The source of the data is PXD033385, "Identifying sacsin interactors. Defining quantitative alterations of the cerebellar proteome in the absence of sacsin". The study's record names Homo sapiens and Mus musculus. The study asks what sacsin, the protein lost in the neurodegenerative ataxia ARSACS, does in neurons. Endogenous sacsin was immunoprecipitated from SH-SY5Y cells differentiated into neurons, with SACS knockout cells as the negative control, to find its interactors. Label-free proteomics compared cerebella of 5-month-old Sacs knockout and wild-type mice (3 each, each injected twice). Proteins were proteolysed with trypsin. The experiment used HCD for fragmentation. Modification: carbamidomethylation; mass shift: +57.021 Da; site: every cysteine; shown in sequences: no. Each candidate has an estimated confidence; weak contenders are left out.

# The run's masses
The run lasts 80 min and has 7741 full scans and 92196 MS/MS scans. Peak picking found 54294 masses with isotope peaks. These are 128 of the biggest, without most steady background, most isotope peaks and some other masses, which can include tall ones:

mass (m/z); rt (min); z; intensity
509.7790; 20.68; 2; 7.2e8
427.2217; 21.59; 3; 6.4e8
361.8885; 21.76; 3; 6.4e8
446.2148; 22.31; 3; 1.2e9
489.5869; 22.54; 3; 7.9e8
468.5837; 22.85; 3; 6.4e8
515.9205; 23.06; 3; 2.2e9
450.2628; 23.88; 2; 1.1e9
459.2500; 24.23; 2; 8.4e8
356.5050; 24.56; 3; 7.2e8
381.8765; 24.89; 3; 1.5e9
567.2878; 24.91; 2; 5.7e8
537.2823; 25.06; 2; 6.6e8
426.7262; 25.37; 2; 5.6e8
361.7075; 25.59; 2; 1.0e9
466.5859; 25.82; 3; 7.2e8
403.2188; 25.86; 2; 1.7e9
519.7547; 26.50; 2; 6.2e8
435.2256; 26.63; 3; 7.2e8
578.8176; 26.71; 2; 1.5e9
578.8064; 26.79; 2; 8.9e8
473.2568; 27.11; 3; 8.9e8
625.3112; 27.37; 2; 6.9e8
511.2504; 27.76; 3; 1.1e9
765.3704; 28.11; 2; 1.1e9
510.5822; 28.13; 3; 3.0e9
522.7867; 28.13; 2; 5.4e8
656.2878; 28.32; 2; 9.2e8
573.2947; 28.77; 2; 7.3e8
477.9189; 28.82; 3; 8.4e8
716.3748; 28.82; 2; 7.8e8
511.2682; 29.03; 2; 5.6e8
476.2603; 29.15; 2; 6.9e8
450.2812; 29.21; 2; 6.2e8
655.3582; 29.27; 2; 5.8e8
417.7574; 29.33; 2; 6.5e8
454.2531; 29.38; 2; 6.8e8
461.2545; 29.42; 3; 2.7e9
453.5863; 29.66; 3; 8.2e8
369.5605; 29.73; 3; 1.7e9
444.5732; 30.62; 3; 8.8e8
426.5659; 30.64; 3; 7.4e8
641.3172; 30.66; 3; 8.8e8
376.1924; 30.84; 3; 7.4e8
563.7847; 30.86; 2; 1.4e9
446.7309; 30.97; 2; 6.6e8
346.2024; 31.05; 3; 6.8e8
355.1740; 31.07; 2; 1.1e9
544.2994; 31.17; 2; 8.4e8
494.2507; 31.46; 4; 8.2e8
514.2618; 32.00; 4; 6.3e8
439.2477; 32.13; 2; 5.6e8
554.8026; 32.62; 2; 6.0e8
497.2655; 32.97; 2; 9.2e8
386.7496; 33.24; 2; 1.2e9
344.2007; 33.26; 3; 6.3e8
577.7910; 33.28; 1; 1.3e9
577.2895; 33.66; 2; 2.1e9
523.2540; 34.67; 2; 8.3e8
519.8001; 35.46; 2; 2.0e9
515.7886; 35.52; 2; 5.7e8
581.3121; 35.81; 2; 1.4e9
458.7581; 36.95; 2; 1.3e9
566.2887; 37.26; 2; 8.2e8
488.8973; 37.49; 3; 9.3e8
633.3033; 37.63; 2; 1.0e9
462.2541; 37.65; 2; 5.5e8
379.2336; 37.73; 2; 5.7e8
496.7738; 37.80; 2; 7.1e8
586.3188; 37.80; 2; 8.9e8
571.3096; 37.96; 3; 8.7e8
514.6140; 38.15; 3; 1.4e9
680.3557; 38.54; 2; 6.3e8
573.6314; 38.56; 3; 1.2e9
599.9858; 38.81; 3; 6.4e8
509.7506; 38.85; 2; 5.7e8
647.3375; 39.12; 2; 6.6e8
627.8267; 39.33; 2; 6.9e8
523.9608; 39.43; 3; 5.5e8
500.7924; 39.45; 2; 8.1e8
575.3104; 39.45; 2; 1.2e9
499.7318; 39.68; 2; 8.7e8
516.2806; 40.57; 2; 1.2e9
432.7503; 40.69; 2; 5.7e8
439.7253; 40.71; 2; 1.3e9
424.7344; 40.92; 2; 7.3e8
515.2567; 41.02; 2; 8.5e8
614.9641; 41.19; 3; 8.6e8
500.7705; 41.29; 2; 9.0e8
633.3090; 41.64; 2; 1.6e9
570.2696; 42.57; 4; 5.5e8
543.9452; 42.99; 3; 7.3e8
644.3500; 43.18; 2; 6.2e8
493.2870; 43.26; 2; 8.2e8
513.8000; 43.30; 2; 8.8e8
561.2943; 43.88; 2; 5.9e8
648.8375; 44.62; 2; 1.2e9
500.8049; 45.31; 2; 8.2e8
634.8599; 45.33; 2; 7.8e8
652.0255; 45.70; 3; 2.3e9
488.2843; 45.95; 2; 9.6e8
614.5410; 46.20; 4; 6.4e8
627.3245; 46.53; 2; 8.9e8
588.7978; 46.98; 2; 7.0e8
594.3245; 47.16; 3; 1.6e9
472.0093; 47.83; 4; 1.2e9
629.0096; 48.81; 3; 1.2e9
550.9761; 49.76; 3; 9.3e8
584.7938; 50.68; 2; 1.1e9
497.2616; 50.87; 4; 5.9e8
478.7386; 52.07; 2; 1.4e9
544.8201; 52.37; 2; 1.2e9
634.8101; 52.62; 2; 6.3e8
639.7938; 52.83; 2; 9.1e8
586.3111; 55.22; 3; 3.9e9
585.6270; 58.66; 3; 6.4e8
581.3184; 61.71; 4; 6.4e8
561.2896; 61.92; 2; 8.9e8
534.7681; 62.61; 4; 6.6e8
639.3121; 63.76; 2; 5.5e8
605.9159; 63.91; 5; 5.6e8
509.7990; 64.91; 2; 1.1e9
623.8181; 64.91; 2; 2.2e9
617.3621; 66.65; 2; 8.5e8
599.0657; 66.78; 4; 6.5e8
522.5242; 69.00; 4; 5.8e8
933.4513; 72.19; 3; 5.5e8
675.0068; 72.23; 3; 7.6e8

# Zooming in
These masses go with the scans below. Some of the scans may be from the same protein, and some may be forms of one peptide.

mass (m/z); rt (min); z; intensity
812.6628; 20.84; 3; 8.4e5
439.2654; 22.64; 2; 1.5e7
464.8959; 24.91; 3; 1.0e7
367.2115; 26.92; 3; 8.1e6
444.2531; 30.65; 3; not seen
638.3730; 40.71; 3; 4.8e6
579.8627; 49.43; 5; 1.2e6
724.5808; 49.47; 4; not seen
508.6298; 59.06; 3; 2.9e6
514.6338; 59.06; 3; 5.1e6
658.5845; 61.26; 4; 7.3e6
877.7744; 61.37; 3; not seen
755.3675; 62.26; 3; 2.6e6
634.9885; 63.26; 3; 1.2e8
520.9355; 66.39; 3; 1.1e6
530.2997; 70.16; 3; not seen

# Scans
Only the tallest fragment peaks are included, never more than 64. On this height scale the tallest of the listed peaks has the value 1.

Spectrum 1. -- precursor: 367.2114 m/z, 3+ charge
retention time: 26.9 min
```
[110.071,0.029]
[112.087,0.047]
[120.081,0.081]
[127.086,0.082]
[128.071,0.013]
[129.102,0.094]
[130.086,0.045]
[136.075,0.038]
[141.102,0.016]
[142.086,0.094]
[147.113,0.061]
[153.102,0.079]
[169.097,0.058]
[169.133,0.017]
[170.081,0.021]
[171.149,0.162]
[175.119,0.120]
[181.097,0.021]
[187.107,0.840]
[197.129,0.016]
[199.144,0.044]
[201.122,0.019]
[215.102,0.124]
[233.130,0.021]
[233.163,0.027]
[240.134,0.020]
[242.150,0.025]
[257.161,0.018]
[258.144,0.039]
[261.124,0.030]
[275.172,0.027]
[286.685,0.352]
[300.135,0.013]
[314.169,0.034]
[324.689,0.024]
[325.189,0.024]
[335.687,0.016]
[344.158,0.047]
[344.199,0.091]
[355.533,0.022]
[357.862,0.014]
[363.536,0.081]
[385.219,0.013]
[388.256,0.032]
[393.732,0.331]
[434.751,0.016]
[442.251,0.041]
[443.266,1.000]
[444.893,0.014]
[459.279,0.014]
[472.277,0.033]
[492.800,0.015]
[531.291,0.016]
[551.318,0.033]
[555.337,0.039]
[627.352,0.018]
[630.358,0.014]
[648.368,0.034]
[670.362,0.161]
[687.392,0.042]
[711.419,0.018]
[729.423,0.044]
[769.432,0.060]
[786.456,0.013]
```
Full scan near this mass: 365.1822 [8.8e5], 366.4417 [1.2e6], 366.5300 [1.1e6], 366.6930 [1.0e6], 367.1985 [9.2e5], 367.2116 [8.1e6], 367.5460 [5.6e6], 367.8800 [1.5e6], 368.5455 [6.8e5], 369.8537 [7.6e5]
Rank 1: DVVVDIQRR
Confidence in the match: confident, 99%
Peak assignments:
* 175.119 = y1
* 459.279 = y3
* 286.685 = y4(2+)
* 687.392 = y5
* 344.199 = y5(2+)
* 786.456 = y6
* 393.732 = y6(2+)
* 443.266 = y7(2+)
* 492.800 = y8(2+)
* 215.102 = b2
* 314.169 = b3
* 442.251 = y3-NH3
* 555.337 = y4-NH3
* 670.362 = y5-NH3
* 335.687 = y5-NH3(2+)
* 769.432 = y6-NH3
* 385.219 = y6-NH3(2+)
* 434.751 = y7-NH3(2+)
* 187.107 = a2
* 171.149 = int. VV-CO
* 199.144 = int. VV
* 242.150 = int. IQ
* 112.087 = Imm-R-NH3

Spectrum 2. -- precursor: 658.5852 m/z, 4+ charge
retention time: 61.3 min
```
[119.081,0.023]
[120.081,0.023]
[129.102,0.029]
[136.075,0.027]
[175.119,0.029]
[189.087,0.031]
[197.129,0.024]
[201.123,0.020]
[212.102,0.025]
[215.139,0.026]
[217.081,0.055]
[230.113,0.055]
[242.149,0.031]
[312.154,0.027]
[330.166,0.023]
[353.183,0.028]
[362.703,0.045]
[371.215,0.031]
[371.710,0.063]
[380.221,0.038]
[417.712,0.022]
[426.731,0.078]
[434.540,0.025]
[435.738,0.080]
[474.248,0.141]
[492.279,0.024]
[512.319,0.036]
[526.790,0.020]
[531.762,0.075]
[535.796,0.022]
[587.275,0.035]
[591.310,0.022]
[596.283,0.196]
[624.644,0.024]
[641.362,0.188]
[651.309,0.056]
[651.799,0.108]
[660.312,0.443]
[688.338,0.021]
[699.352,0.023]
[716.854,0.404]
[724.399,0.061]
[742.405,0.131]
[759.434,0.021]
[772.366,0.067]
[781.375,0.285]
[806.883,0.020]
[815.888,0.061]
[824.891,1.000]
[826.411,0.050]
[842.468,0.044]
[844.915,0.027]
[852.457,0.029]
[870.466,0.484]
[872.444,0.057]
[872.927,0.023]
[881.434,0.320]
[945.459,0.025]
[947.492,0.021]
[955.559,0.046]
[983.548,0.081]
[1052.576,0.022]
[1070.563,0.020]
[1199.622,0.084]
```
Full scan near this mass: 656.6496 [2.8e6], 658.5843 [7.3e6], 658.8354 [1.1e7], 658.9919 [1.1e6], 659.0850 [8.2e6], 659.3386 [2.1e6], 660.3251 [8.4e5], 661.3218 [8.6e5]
Rank 1: IRELETQISELQEDLESERASR
Confidence in the match: confident, 99%
Peak assignments:
* 175.119 = y1
* 353.183 = y6(2+)
* 947.492 = y8
* 474.248 = y8(2+)
* 531.762 = y9(2+)
* 596.283 = y10(2+)
* 660.312 = y11(2+)
* 716.854 = y12(2+)
* 781.375 = y13(2+)
* 824.891 = y14(2+)
* 881.434 = y15(2+)
* 945.459 = y16(2+)
* 512.319 = b4
* 641.362 = b5
* 742.405 = b6
* 371.710 = b6(2+)
* 870.466 = b7
* 435.738 = b7(2+)
* 983.548 = b8
* 492.279 = b8(2+)
* 535.796 = b9(2+)
* 1199.622 = b10
* 688.338 = y6-NH3
* 587.275 = y10-H2O(2+)
* 651.309 = y11-H2O(2+)
* 651.799 = y11-NH3(2+)
* 772.366 = y13-H2O(2+)
* 815.888 = y14-H2O(2+)
* 872.927 = y15-NH3(2+)
* 724.399 = b6-H2O
* 362.703 = b6-H2O(2+)
* 852.457 = b7-H2O
* 426.731 = b7-H2O(2+)
* 1052.576 = b9-H2O
* 526.790 = b9-H2O(2+)
* 591.310 = b10-H2O(2+)
* 842.468 = a7
* 955.559 = a8
* 189.087 = int. SE-CO
* 201.123 = int. IS
* 212.102 = int. TQ-H2O
* 217.081 = int. SE
* 230.113 = int. TQ
* 242.149 = int. QI
* 312.154 = int. ISE-H2O
* 330.166 = int. ISE

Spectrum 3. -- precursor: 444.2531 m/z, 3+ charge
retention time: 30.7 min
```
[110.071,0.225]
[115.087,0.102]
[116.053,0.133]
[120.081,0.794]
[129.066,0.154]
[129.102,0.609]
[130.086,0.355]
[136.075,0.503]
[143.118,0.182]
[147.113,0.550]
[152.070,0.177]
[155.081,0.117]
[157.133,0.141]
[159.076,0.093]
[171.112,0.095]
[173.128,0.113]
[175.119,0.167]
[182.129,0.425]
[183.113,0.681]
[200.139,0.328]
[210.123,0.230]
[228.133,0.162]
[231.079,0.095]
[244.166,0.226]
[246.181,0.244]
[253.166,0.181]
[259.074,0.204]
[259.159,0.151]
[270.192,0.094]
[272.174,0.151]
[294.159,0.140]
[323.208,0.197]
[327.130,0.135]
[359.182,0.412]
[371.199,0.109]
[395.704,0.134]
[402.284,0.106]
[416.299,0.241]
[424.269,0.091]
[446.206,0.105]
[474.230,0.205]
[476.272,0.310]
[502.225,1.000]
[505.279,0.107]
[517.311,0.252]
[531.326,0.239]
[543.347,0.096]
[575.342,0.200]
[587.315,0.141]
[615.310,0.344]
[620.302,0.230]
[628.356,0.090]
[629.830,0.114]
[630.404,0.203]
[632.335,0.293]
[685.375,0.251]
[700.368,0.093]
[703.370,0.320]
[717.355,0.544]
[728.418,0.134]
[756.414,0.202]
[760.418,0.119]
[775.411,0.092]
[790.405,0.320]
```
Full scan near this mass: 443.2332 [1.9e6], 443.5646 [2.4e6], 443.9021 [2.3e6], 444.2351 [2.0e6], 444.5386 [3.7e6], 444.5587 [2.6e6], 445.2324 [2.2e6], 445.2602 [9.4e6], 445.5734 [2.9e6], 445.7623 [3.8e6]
Rank 1: LRPGFGGAVTEVK
Confidence in the match: confident, 99%
Peak assignments:
* 147.113 = y1
* 246.181 = y2
* 476.272 = y4
* 575.342 = y5
* 760.418 = y8
* 270.192 = b2
* 424.269 = b4
* 628.356 = b6
* 685.375 = b7
* 756.414 = b8
* 129.102 = y1-H2O
* 130.086 = y1-NH3
* 253.166 = b2-NH3
* 175.119 = b3-H2O(2+)
* 728.418 = a8
* 228.133 = int. GAV
* 120.081 = Imm-F

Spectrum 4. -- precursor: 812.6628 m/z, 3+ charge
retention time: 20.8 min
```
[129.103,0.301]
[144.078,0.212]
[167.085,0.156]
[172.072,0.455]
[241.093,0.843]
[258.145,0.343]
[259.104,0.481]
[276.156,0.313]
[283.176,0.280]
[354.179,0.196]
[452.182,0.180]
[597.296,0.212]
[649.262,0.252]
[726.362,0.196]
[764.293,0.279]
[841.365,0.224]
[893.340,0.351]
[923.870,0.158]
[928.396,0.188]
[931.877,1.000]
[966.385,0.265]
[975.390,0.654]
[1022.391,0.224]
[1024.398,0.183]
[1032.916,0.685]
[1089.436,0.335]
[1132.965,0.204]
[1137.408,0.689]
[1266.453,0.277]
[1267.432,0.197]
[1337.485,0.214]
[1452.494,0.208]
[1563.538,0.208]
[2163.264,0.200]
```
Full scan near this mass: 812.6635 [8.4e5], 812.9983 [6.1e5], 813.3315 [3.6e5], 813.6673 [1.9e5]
Rank 1: NGSLDSPGKQDAEDEEDEEDEK
Confidence in the match: confident, 99%
Peak assignments:
* 276.156 = y2
* 649.262 = y5
* 764.293 = y6
* 893.340 = y7
* 1022.391 = y8
* 1137.408 = y9
* 1266.453 = y10
* 1337.485 = y11
* 1452.494 = y12
* 931.877 = y16(2+)
* 975.390 = y17(2+)
* 1032.916 = y18(2+)
* 1089.436 = y19(2+)
* 1132.965 = y20(2+)
* 172.072 = b2
* 259.104 = b3
* 129.103 = y1-H2O
* 258.145 = y2-H2O
* 1563.538 = y13-NH3
* 966.385 = y17-H2O(2+)
* 1024.398 = y18-NH3(2+)
* 241.093 = b3-H2O
* 354.179 = b4-H2O
* 144.078 = a2
* 283.176 = int. PGK
* 597.296 = int. PGKQDA

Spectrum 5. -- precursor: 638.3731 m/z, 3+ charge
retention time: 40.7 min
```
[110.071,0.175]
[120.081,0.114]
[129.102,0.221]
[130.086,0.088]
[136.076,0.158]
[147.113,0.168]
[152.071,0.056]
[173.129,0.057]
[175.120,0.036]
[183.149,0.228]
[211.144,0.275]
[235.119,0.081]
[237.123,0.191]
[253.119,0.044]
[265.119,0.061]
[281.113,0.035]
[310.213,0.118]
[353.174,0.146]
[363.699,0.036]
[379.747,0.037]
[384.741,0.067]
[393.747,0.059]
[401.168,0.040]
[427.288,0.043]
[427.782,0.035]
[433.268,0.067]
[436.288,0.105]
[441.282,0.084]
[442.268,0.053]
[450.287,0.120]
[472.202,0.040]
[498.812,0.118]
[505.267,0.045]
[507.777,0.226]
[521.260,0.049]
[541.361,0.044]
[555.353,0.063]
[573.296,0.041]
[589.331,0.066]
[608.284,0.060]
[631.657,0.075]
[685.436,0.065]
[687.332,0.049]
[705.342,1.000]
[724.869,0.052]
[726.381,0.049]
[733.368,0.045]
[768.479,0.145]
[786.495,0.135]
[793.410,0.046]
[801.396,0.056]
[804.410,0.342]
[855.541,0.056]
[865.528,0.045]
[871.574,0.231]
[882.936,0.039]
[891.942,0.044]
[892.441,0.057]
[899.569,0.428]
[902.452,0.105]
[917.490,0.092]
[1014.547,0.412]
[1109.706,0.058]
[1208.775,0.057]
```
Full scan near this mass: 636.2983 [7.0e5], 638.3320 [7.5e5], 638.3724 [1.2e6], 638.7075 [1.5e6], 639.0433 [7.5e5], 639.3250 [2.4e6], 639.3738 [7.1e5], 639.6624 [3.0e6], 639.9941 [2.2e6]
Rank 1: KRISSLTLPIVPSSEASK
Confidence in the match: confident, 99%
Peak assignments:
* 147.113 = y1
* 521.260 = y5
* 608.284 = y6
* 705.342 = y7
* 353.174 = y7(2+)
* 804.410 = y8
* 917.490 = y9
* 1014.547 = y10
* 507.777 = y10(2+)
* 685.436 = b6
* 393.747 = b7(2+)
* 899.569 = b8
* 450.287 = b8(2+)
* 498.812 = b9(2+)
* 1109.706 = b10
* 555.353 = b10(2+)
* 1208.775 = b11
* 129.102 = y1-H2O
* 130.086 = y1-NH3
* 687.332 = y7-H2O
* 768.479 = b7-H2O
* 384.741 = b7-H2O(2+)
* 441.282 = b8-H2O(2+)
* 871.574 = a8
* 183.149 = int. LP-CO
* 211.144 = int. LP
* 310.213 = int. PIV
* 401.168 = int. PSSE
* 472.202 = int. PSSEA

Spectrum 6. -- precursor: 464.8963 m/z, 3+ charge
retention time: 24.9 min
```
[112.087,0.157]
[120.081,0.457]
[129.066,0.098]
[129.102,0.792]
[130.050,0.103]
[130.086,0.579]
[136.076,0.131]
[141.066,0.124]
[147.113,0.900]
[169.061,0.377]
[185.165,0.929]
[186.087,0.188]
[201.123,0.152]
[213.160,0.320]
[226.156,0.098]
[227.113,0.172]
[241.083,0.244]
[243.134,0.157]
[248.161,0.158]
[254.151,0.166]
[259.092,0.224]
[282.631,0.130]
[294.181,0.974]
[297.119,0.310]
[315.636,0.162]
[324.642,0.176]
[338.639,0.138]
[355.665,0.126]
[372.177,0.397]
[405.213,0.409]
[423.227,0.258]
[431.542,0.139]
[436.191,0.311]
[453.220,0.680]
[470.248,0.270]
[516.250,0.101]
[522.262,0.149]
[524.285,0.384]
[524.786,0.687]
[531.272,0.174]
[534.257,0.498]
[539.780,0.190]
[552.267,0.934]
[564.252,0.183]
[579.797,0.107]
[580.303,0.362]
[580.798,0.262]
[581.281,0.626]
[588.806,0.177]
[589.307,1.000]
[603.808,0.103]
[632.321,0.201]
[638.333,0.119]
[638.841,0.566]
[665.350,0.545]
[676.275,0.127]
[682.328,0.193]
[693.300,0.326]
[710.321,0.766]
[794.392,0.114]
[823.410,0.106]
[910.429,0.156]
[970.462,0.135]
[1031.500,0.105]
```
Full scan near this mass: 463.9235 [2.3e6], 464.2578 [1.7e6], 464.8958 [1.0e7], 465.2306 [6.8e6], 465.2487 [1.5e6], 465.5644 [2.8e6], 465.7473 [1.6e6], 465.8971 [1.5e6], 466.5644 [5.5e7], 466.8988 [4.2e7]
Rank 1: EGQRQELEEFK
Confidence in the match: confident, 99%
Peak assignments:
* 147.113 = y1
* 294.181 = y2
* 423.227 = y3
* 552.267 = y4
* 665.350 = y5
* 794.392 = y6
* 539.780 = y8(2+)
* 603.808 = y9(2+)
* 632.321 = y10(2+)
* 970.462 = b8
* 129.102 = y1-H2O
* 130.086 = y1-NH3
* 405.213 = y3-H2O
* 534.257 = y4-H2O
* 531.272 = y8-NH3(2+)
* 169.061 = b2-H2O
* 297.119 = b3-H2O
* 453.220 = b4-H2O
* 227.113 = b4-H2O(2+)
* 581.281 = b5-H2O
* 710.321 = b6-H2O
* 355.665 = b6-H2O(2+)
* 823.410 = b7-H2O
* 186.087 = int. GQ
* 241.083 = int. EE-H2O
* 243.134 = int. EL
* 259.092 = int. EE
* 372.177 = int. ELE
* 470.248 = int. GQRQ
* 112.087 = Imm-R-NH3
* 120.081 = Imm-F

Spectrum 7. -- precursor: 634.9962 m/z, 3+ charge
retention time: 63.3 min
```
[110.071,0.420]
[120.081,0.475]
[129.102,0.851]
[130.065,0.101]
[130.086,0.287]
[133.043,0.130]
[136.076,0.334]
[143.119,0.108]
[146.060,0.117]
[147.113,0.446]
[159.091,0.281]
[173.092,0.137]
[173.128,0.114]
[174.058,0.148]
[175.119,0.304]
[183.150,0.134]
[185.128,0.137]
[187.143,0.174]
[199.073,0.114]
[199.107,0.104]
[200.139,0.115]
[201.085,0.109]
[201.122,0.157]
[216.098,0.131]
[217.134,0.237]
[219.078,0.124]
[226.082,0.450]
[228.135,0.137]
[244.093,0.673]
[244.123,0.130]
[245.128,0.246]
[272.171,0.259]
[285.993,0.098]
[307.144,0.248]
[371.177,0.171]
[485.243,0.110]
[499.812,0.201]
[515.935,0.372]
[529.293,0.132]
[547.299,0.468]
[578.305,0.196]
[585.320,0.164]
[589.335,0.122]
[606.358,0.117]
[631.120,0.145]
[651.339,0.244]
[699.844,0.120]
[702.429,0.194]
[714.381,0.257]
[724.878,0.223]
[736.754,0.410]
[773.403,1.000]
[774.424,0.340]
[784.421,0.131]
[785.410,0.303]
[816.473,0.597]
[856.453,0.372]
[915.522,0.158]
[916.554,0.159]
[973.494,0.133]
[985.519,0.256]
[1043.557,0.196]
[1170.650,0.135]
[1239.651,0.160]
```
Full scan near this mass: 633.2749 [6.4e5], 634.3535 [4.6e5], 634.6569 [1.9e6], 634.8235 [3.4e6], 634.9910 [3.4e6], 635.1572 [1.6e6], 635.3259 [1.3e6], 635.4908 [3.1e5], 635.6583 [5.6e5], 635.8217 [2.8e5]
Rank 1: ENLPFMNAVLRNPVCK isolated at M+1
Confidence in the match: fairly confident, 90%
Peak assignments:
* 147.113 = y1
* 307.144 = y2
* 773.403 = y6
* 1170.650 = y10
* 651.339 = y11(2+)
* 724.878 = y12(2+)
* 244.093 = b2
* 129.102 = y1-H2O
* 130.086 = y1-NH3
* 226.082 = b2-H2O
* 216.098 = a2
* 120.081 = Imm-F
* 133.043 = Imm-C(cam)

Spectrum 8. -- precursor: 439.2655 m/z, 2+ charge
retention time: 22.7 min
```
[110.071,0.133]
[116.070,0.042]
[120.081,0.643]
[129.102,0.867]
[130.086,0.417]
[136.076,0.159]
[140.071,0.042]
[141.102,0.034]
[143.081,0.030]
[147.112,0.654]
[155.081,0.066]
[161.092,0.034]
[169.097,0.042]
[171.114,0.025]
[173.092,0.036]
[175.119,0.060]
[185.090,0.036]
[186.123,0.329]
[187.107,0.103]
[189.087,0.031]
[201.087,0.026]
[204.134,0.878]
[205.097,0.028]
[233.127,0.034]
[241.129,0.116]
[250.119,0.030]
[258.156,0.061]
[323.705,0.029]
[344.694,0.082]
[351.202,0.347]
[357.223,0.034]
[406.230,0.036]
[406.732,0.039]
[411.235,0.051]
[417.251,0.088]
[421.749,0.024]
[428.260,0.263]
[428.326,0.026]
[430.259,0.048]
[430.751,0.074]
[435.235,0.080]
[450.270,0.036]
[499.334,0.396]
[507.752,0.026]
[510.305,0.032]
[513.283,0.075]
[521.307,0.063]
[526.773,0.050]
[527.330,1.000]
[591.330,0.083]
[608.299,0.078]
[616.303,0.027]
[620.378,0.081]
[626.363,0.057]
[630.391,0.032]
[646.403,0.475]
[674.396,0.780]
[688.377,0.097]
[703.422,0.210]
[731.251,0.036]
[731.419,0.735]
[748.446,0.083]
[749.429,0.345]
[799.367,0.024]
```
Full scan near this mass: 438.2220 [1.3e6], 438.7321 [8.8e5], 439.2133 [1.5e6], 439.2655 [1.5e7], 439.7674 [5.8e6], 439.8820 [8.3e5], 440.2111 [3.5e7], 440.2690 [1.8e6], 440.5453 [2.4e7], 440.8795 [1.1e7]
Rank 1: TRVAVFGK
Confidence in the match: confident, 99%
Peak assignments:
* 147.112 = y1
* 204.134 = y2
* 351.202 = y3
* 450.270 = y4
* 521.307 = y5
* 620.378 = y6
* 258.156 = b2
* 357.223 = b3
* 428.260 = b4
* 527.330 = b5
* 674.396 = b6
* 731.419 = b7
* 129.102 = y1-H2O
* 130.086 = y1-NH3
* 186.123 = y2-H2O
* 187.107 = y2-NH3
* 241.129 = b2-NH3
* 411.235 = b4-NH3
* 510.305 = b5-NH3
* 499.334 = a5
* 646.403 = a6
* 703.422 = a7
* 430.259 = precursor-H2O(2+)
* 430.751 = precursor-NH3(2+)
* 171.114 = int. VA
* 205.097 = int. FG
* 417.251 = int. VAVF
* 120.081 = Imm-F

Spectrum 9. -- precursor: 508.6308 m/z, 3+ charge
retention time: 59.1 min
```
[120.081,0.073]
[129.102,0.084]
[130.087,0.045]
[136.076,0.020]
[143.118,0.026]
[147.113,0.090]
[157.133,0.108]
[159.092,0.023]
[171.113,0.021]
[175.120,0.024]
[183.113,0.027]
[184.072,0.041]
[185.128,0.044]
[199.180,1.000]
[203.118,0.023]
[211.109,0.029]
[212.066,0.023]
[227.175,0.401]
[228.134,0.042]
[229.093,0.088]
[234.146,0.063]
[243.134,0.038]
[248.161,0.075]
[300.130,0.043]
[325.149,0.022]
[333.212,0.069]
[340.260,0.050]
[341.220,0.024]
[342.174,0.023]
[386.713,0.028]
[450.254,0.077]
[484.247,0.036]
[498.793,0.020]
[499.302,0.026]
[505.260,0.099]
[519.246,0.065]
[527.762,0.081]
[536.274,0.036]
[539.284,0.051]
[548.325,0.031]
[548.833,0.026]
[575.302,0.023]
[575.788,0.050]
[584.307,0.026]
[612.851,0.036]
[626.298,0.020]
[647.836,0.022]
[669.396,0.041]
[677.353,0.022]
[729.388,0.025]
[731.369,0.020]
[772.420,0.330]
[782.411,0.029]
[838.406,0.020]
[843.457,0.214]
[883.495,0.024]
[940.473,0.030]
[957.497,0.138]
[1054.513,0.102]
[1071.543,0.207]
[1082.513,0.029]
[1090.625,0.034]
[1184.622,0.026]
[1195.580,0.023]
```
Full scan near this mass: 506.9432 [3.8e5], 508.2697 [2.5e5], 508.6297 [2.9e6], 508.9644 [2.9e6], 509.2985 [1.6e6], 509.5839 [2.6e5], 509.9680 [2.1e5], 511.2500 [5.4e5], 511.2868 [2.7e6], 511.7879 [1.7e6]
Rank 1: LLLINNAAT(-h2o)LGDVSK
Confidence in the match: fairly confident, 85%
Peak assignments:
* 147.113 = y1
* 234.146 = y2
* 333.212 = y3
* 505.260 = y5
* 772.420 = y8
* 386.713 = y8(2+)
* 843.457 = y9
* 957.497 = y10
* 1071.543 = y11
* 536.274 = y11(2+)
* 1184.622 = y12
* 227.175 = b2
* 340.260 = b3
* 129.102 = y1-H2O
* 130.087 = y1-NH3
* 940.473 = y10-NH3
* 1054.513 = y11-NH3
* 527.762 = y11-NH3(2+)
* 584.307 = y12-NH3(2+)
* 199.180 = a2
* 143.118 = int. LG-CO
* 171.113 = int. LG
* 228.134 = int. IN
* 229.093 = int. NN
* 300.130 = int. NNA
* 341.220 = int. LIN

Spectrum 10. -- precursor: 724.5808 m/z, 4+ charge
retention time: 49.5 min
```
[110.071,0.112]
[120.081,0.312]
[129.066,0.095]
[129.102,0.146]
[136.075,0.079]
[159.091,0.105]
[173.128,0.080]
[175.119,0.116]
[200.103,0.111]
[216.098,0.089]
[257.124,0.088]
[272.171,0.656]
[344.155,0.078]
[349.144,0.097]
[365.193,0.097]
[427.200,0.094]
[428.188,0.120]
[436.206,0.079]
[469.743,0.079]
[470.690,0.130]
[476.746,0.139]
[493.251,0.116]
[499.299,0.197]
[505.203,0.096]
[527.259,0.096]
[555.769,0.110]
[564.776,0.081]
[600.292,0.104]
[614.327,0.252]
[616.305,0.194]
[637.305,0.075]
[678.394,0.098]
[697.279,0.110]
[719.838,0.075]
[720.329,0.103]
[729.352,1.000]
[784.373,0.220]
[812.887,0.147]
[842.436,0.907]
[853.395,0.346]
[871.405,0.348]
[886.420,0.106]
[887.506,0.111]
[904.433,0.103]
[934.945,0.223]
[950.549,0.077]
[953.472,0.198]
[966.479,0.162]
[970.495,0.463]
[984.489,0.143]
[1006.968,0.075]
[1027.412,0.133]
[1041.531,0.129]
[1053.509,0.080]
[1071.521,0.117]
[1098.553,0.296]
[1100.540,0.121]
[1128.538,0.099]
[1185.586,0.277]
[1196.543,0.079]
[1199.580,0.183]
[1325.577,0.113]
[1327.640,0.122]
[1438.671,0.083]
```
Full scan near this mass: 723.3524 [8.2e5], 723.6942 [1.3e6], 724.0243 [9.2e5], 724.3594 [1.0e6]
Rank 1: RDHCQWGSPFSVIEYECKPNETR
Confidence in the match: confident, 99%
Peak assignments:
* 175.119 = y1
* 616.305 = y5
* 904.433 = y7
* 1196.543 = y9
* 1325.577 = y10
* 1438.671 = y11
* 719.838 = y11(2+)
* 812.887 = y13(2+)
* 886.420 = y14(2+)
* 934.945 = y15(2+)
* 1006.968 = y17(2+)
* 697.279 = b5
* 349.144 = b5(2+)
* 470.690 = b7(2+)
* 1027.412 = b8
* 505.203 = b8-H2O(2+)
* 720.329 = precursor-NH3(4+)
* 110.071 = Imm-H
* 120.081 = Imm-F
* 136.075 = Imm-Y
* 159.091 = Imm-W

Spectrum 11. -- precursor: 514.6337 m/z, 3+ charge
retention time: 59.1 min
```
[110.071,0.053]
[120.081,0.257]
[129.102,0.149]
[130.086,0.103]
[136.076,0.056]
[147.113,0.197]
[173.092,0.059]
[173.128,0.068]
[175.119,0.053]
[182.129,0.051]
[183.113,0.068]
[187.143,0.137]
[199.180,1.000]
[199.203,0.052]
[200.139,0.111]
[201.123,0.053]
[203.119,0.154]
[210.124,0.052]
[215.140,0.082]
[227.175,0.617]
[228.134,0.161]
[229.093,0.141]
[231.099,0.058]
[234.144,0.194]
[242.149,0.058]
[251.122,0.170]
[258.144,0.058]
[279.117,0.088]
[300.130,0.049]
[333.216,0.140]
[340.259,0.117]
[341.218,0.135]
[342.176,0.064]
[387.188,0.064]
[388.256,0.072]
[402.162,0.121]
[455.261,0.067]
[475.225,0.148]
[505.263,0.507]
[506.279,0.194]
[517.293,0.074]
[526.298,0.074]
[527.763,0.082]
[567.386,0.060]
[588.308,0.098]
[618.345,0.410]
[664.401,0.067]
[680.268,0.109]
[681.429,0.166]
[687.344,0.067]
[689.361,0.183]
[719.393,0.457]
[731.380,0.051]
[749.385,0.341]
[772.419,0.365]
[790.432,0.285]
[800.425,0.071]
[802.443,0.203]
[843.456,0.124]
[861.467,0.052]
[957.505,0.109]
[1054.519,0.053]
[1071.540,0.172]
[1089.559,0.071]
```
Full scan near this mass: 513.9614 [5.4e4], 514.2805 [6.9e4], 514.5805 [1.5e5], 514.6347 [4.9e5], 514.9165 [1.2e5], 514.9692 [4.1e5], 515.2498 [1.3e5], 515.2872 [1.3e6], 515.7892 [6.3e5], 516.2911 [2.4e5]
Against scan 9, the neutral mass is about 18.01 Da heavier. Shared peaks include scan 9's b2, b3, y1, y2, y3 and y5. Moved by the same mass: scan 9's y8 to 790.432, y9 to 861.467, y11 to 1089.559.
Rank 1: LLLINNAATLGDVSK
Confidence in the match: confident, 99%
Peak assignments:
* 147.113 = y1
* 234.144 = y2
* 333.216 = y3
* 505.263 = y5
* 618.345 = y6
* 719.393 = y7
* 790.432 = y8
* 861.467 = y9
* 1089.559 = y11
* 227.175 = b2
* 340.259 = b3
* 567.386 = b5
* 681.429 = b6
* 129.102 = y1-H2O
* 130.086 = y1-NH3
* 772.419 = y8-H2O
* 843.456 = y9-H2O
* 957.505 = y10-H2O
* 1071.540 = y11-H2O
* 664.401 = b6-NH3
* 199.180 = a2
* 173.092 = int. AT
* 187.143 = int. TL-CO
* 200.139 = int. IN-CO
* 215.140 = int. TL
* 228.134 = int. IN
* 229.093 = int. NN
* 300.130 = int. NNA
* 341.218 = int. LIN
* 342.176 = int. INN
* 387.188 = int. TLGD
* 455.261 = int. LINN

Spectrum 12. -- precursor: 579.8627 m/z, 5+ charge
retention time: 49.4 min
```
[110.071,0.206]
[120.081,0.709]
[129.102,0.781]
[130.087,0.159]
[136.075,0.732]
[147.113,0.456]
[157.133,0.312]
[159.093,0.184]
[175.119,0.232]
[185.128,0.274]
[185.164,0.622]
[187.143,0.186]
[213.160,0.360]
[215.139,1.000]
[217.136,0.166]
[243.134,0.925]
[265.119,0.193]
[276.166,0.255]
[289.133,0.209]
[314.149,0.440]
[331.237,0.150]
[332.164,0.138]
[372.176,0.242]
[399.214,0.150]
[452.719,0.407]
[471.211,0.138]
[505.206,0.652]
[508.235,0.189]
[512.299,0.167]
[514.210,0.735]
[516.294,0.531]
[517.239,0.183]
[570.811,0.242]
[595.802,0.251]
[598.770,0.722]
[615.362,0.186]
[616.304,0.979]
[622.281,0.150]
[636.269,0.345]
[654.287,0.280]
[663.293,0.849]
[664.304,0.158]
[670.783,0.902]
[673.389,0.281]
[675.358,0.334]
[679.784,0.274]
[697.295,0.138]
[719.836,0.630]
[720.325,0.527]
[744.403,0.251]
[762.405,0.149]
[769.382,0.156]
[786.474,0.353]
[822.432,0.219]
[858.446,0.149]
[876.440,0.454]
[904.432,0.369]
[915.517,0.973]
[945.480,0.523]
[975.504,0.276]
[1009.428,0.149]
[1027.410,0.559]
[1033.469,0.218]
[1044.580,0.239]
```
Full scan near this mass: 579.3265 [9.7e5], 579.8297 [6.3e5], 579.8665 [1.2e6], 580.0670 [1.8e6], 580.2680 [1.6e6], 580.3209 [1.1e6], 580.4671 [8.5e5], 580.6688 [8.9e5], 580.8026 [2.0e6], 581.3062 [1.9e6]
The same neutral mass as scan 10, in a different charge state and at about the same time. The peaks in common include that scan's b8, y1, y5, y7 and y11(2+).
Rank 1: RDHCQWGSPFSVIEYECKPNETR
Confidence in the match: confident, 99%
Peak assignments:
* 175.119 = y1
* 276.166 = y2
* 616.304 = y5
* 744.403 = y6
* 904.432 = y7
* 452.719 = y7(2+)
* 1033.469 = y8
* 517.239 = y8(2+)
* 598.770 = y9(2+)
* 663.293 = y10(2+)
* 719.836 = y11(2+)
* 1027.410 = b8
* 514.210 = b8(2+)
* 636.269 = b10(2+)
* 679.784 = b11(2+)
* 508.235 = y8-H2O(2+)
* 654.287 = y10-H2O(2+)
* 505.206 = b8-H2O(2+)
* 670.783 = b11-H2O(2+)
* 720.325 = b12-H2O(2+)
* 185.164 = int. VI-CO
* 213.160 = int. VI
* 215.139 = int. IE-CO
* 243.134 = int. IE
* 289.133 = int. CK
* 110.071 = Imm-H
* 120.081 = Imm-F
* 136.075 = Imm-Y
* 159.093 = Imm-W

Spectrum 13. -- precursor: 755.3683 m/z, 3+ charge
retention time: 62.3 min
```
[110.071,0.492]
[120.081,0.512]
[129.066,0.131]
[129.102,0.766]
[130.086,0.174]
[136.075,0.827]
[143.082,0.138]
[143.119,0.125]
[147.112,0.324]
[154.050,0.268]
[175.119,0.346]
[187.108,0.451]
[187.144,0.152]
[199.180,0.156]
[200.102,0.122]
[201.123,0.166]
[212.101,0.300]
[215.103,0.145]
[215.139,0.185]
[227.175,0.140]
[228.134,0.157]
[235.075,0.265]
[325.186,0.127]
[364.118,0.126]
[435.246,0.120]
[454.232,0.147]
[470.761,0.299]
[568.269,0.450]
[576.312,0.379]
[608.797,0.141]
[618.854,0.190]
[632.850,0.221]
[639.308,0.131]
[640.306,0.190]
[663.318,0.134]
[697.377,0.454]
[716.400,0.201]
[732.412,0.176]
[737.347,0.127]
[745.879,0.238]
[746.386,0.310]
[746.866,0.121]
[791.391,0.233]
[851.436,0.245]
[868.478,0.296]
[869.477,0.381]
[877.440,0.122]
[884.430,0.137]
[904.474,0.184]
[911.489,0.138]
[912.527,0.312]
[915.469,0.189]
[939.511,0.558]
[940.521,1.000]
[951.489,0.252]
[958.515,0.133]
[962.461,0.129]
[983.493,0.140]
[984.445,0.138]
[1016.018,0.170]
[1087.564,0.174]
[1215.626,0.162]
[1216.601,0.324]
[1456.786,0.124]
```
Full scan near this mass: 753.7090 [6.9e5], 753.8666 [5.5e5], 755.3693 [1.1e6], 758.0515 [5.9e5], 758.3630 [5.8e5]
Rank 1: SM(ox)EAEMIQLQEELAAAERAK
Confidence in the match: fairly confident, 90%
Peak assignments:
* 147.112 = y1
* 716.400 = y7
* 958.515 = y9
* 1087.564 = y10
* 1215.626 = y11
* 1456.786 = y13
* 915.469 = y16(2+)
* 235.075 = b2
* 364.118 = b3
* 129.102 = y1-H2O
* 130.086 = y1-NH3
* 201.123 = y2-NH3
* 940.521 = y9-H2O
* 470.761 = y9-H2O(2+)

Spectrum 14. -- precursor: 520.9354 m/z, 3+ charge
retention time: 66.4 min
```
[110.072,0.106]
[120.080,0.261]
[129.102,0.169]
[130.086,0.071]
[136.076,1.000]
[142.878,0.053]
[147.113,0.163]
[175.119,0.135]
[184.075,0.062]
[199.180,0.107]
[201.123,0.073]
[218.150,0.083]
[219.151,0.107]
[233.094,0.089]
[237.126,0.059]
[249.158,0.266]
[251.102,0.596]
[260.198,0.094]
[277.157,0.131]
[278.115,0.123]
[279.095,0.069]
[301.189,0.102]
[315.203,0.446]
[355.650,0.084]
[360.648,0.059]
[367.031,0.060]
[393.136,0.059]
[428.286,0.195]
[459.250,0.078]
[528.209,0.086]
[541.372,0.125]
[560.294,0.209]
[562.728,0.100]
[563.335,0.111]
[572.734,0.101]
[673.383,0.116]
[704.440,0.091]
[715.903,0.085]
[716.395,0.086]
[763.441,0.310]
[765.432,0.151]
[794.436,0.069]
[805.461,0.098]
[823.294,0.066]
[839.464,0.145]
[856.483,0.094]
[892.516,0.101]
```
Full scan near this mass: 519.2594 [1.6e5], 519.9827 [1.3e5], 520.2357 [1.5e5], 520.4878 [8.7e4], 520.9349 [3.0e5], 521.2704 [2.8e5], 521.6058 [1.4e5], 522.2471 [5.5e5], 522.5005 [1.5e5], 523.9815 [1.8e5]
Rank 1: DYGGYLSTYILPAK
Confidence in the match: confident, 99%
Peak assignments:
* 147.113 = y1
* 218.150 = y2
* 315.203 = y3
* 428.286 = y4
* 541.372 = y5
* 704.440 = y6
* 892.516 = y8
* 279.095 = b2
* 393.136 = b4
* 129.102 = y1-H2O
* 130.086 = y1-NH3
* 201.123 = y2-NH3
* 251.102 = a2
* 249.158 = int. YL-CO
* 277.157 = int. YL
* 278.115 = int. YGG
* 136.076 = Imm-Y

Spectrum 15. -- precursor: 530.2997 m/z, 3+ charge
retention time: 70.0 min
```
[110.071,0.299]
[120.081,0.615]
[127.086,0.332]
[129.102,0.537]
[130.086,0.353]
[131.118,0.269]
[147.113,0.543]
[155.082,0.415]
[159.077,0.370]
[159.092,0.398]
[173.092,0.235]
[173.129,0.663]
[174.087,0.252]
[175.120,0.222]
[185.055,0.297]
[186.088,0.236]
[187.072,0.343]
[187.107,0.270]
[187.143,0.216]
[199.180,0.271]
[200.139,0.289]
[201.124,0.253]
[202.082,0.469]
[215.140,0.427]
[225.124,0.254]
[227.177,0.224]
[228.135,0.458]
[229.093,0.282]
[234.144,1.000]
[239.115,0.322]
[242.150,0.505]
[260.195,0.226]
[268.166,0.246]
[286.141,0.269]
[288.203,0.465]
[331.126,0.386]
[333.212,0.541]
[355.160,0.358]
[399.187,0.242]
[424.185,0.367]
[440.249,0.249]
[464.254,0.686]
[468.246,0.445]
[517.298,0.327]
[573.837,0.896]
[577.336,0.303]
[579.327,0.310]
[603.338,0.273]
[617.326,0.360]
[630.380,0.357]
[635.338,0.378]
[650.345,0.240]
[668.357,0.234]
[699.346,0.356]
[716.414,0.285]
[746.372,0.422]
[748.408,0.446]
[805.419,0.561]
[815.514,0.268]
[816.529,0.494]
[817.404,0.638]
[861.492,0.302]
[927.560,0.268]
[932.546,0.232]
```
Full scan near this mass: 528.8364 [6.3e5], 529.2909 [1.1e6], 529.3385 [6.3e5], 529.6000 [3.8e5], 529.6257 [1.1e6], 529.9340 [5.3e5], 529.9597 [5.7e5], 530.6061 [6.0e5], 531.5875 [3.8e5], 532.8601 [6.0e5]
Rank 1: GPAEILSLNNLMVSK isolated at M+3
Confidence in the match: fairly confident, 90%
Peak assignments:
* 147.113 = y1
* 234.144 = y2
* 333.212 = y3
* 464.254 = y4
* 577.336 = y5
* 805.419 = y7
* 155.082 = b2
* 355.160 = b4
* 468.246 = b5
* 668.357 = b7
* 129.102 = y1-H2O
* 130.086 = y1-NH3
* 650.345 = b7-H2O
* 127.086 = a2
* 440.249 = a5

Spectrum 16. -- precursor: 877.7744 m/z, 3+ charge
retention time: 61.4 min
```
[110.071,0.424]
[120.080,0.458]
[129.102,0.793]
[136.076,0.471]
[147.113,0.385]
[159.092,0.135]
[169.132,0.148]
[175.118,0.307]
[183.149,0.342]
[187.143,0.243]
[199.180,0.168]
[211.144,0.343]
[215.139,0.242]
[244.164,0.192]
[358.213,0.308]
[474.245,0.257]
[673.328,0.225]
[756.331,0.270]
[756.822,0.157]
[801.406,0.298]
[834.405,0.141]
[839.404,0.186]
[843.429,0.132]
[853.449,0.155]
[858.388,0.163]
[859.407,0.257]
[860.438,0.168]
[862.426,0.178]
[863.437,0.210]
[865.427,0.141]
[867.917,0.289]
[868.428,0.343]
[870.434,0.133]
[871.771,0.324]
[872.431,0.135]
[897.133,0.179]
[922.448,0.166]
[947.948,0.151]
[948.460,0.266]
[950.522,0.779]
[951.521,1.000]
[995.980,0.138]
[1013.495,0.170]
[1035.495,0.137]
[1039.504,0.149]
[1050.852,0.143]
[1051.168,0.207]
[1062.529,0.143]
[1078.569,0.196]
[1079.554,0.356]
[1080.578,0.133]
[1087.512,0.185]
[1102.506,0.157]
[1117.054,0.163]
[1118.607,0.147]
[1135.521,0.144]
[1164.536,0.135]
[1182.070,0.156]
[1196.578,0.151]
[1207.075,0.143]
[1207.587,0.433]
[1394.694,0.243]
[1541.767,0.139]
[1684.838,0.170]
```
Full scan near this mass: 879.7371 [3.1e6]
Rank 1: IRELETQISELQEDLESERASR
Confidence in the match: fairly confident, 90%
Peak assignments:
* 175.118 = y1
* 834.405 = y7
* 474.245 = y8(2+)
* 1062.529 = y9
* 995.980 = y17(2+)
* 1117.054 = y19(2+)
* 1684.838 = b14
* 872.431 = y15-H2O(2+)
* 853.449 = b7-NH3
* 871.771 = precursor-H2O(3+)

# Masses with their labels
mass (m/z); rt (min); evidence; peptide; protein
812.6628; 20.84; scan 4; NGSLDSPGKQDAEDEEDEEDEK; Nudc
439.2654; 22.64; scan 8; TRVAVFGK; Dpp6
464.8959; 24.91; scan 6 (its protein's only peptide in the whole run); EGQRQELEEFK; Pet100 (rests on one peptide)
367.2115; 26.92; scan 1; DVVVDIQRR; Nudc
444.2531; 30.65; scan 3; LRPGFGGAVTEVK; Gabra6
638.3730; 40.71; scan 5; KRISSLTLPIVPSSEASK; Gabra6
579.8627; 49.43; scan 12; RDHCQWGSPFSVIEYECKPNETR; Cnrip1
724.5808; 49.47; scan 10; RDHCQWGSPFSVIEYECKPNETR; Cnrip1
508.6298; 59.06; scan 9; LLLINNAAT(-h2o)LGDVSK; Spr
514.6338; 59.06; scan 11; LLLINNAATLGDVSK; Spr
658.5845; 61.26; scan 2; IRELETQISELQEDLESERASR; Myh9
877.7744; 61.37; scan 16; IRELETQISELQEDLESERASR; Myh9
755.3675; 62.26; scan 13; SM(ox)EAEMIQLQEELAAAERAK; Myh9
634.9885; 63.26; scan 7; ENLPFMNAVLRNPVCK isolated at M+1; Inpp4b
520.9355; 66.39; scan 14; DYGGYLSTYILPAK; Dpp6
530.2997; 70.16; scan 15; GPAEILSLNNLMVSK isolated at M+3; Gabra6

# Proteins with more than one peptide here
- Scans 1 and 4: 2 peptides of Nuclear migration protein nudC (Nudc, O35685). These scans cover residues 134-155 and 198-206 of its 332 residues.
- Scans 2, 13 and 16: 2 peptides of Myosin-9 (Myh9, Q8VDD5). These scans cover residues 1106-1127 and 1677-1696 of its 1960 residues.
- Scans 3, 5 and 15: 3 peptides of Gamma-aminobutyric acid receptor subunit alpha-6 (Gabra6, P16305). These scans cover residues 47-59, 96-110 and 372-389 of its 453 residues.
- Scans 8 and 14: 2 peptides of A-type potassium channel modulatory protein DPP6 (Dpp6, Q9Z218). These scans cover residues 643-664 of its 804 residues.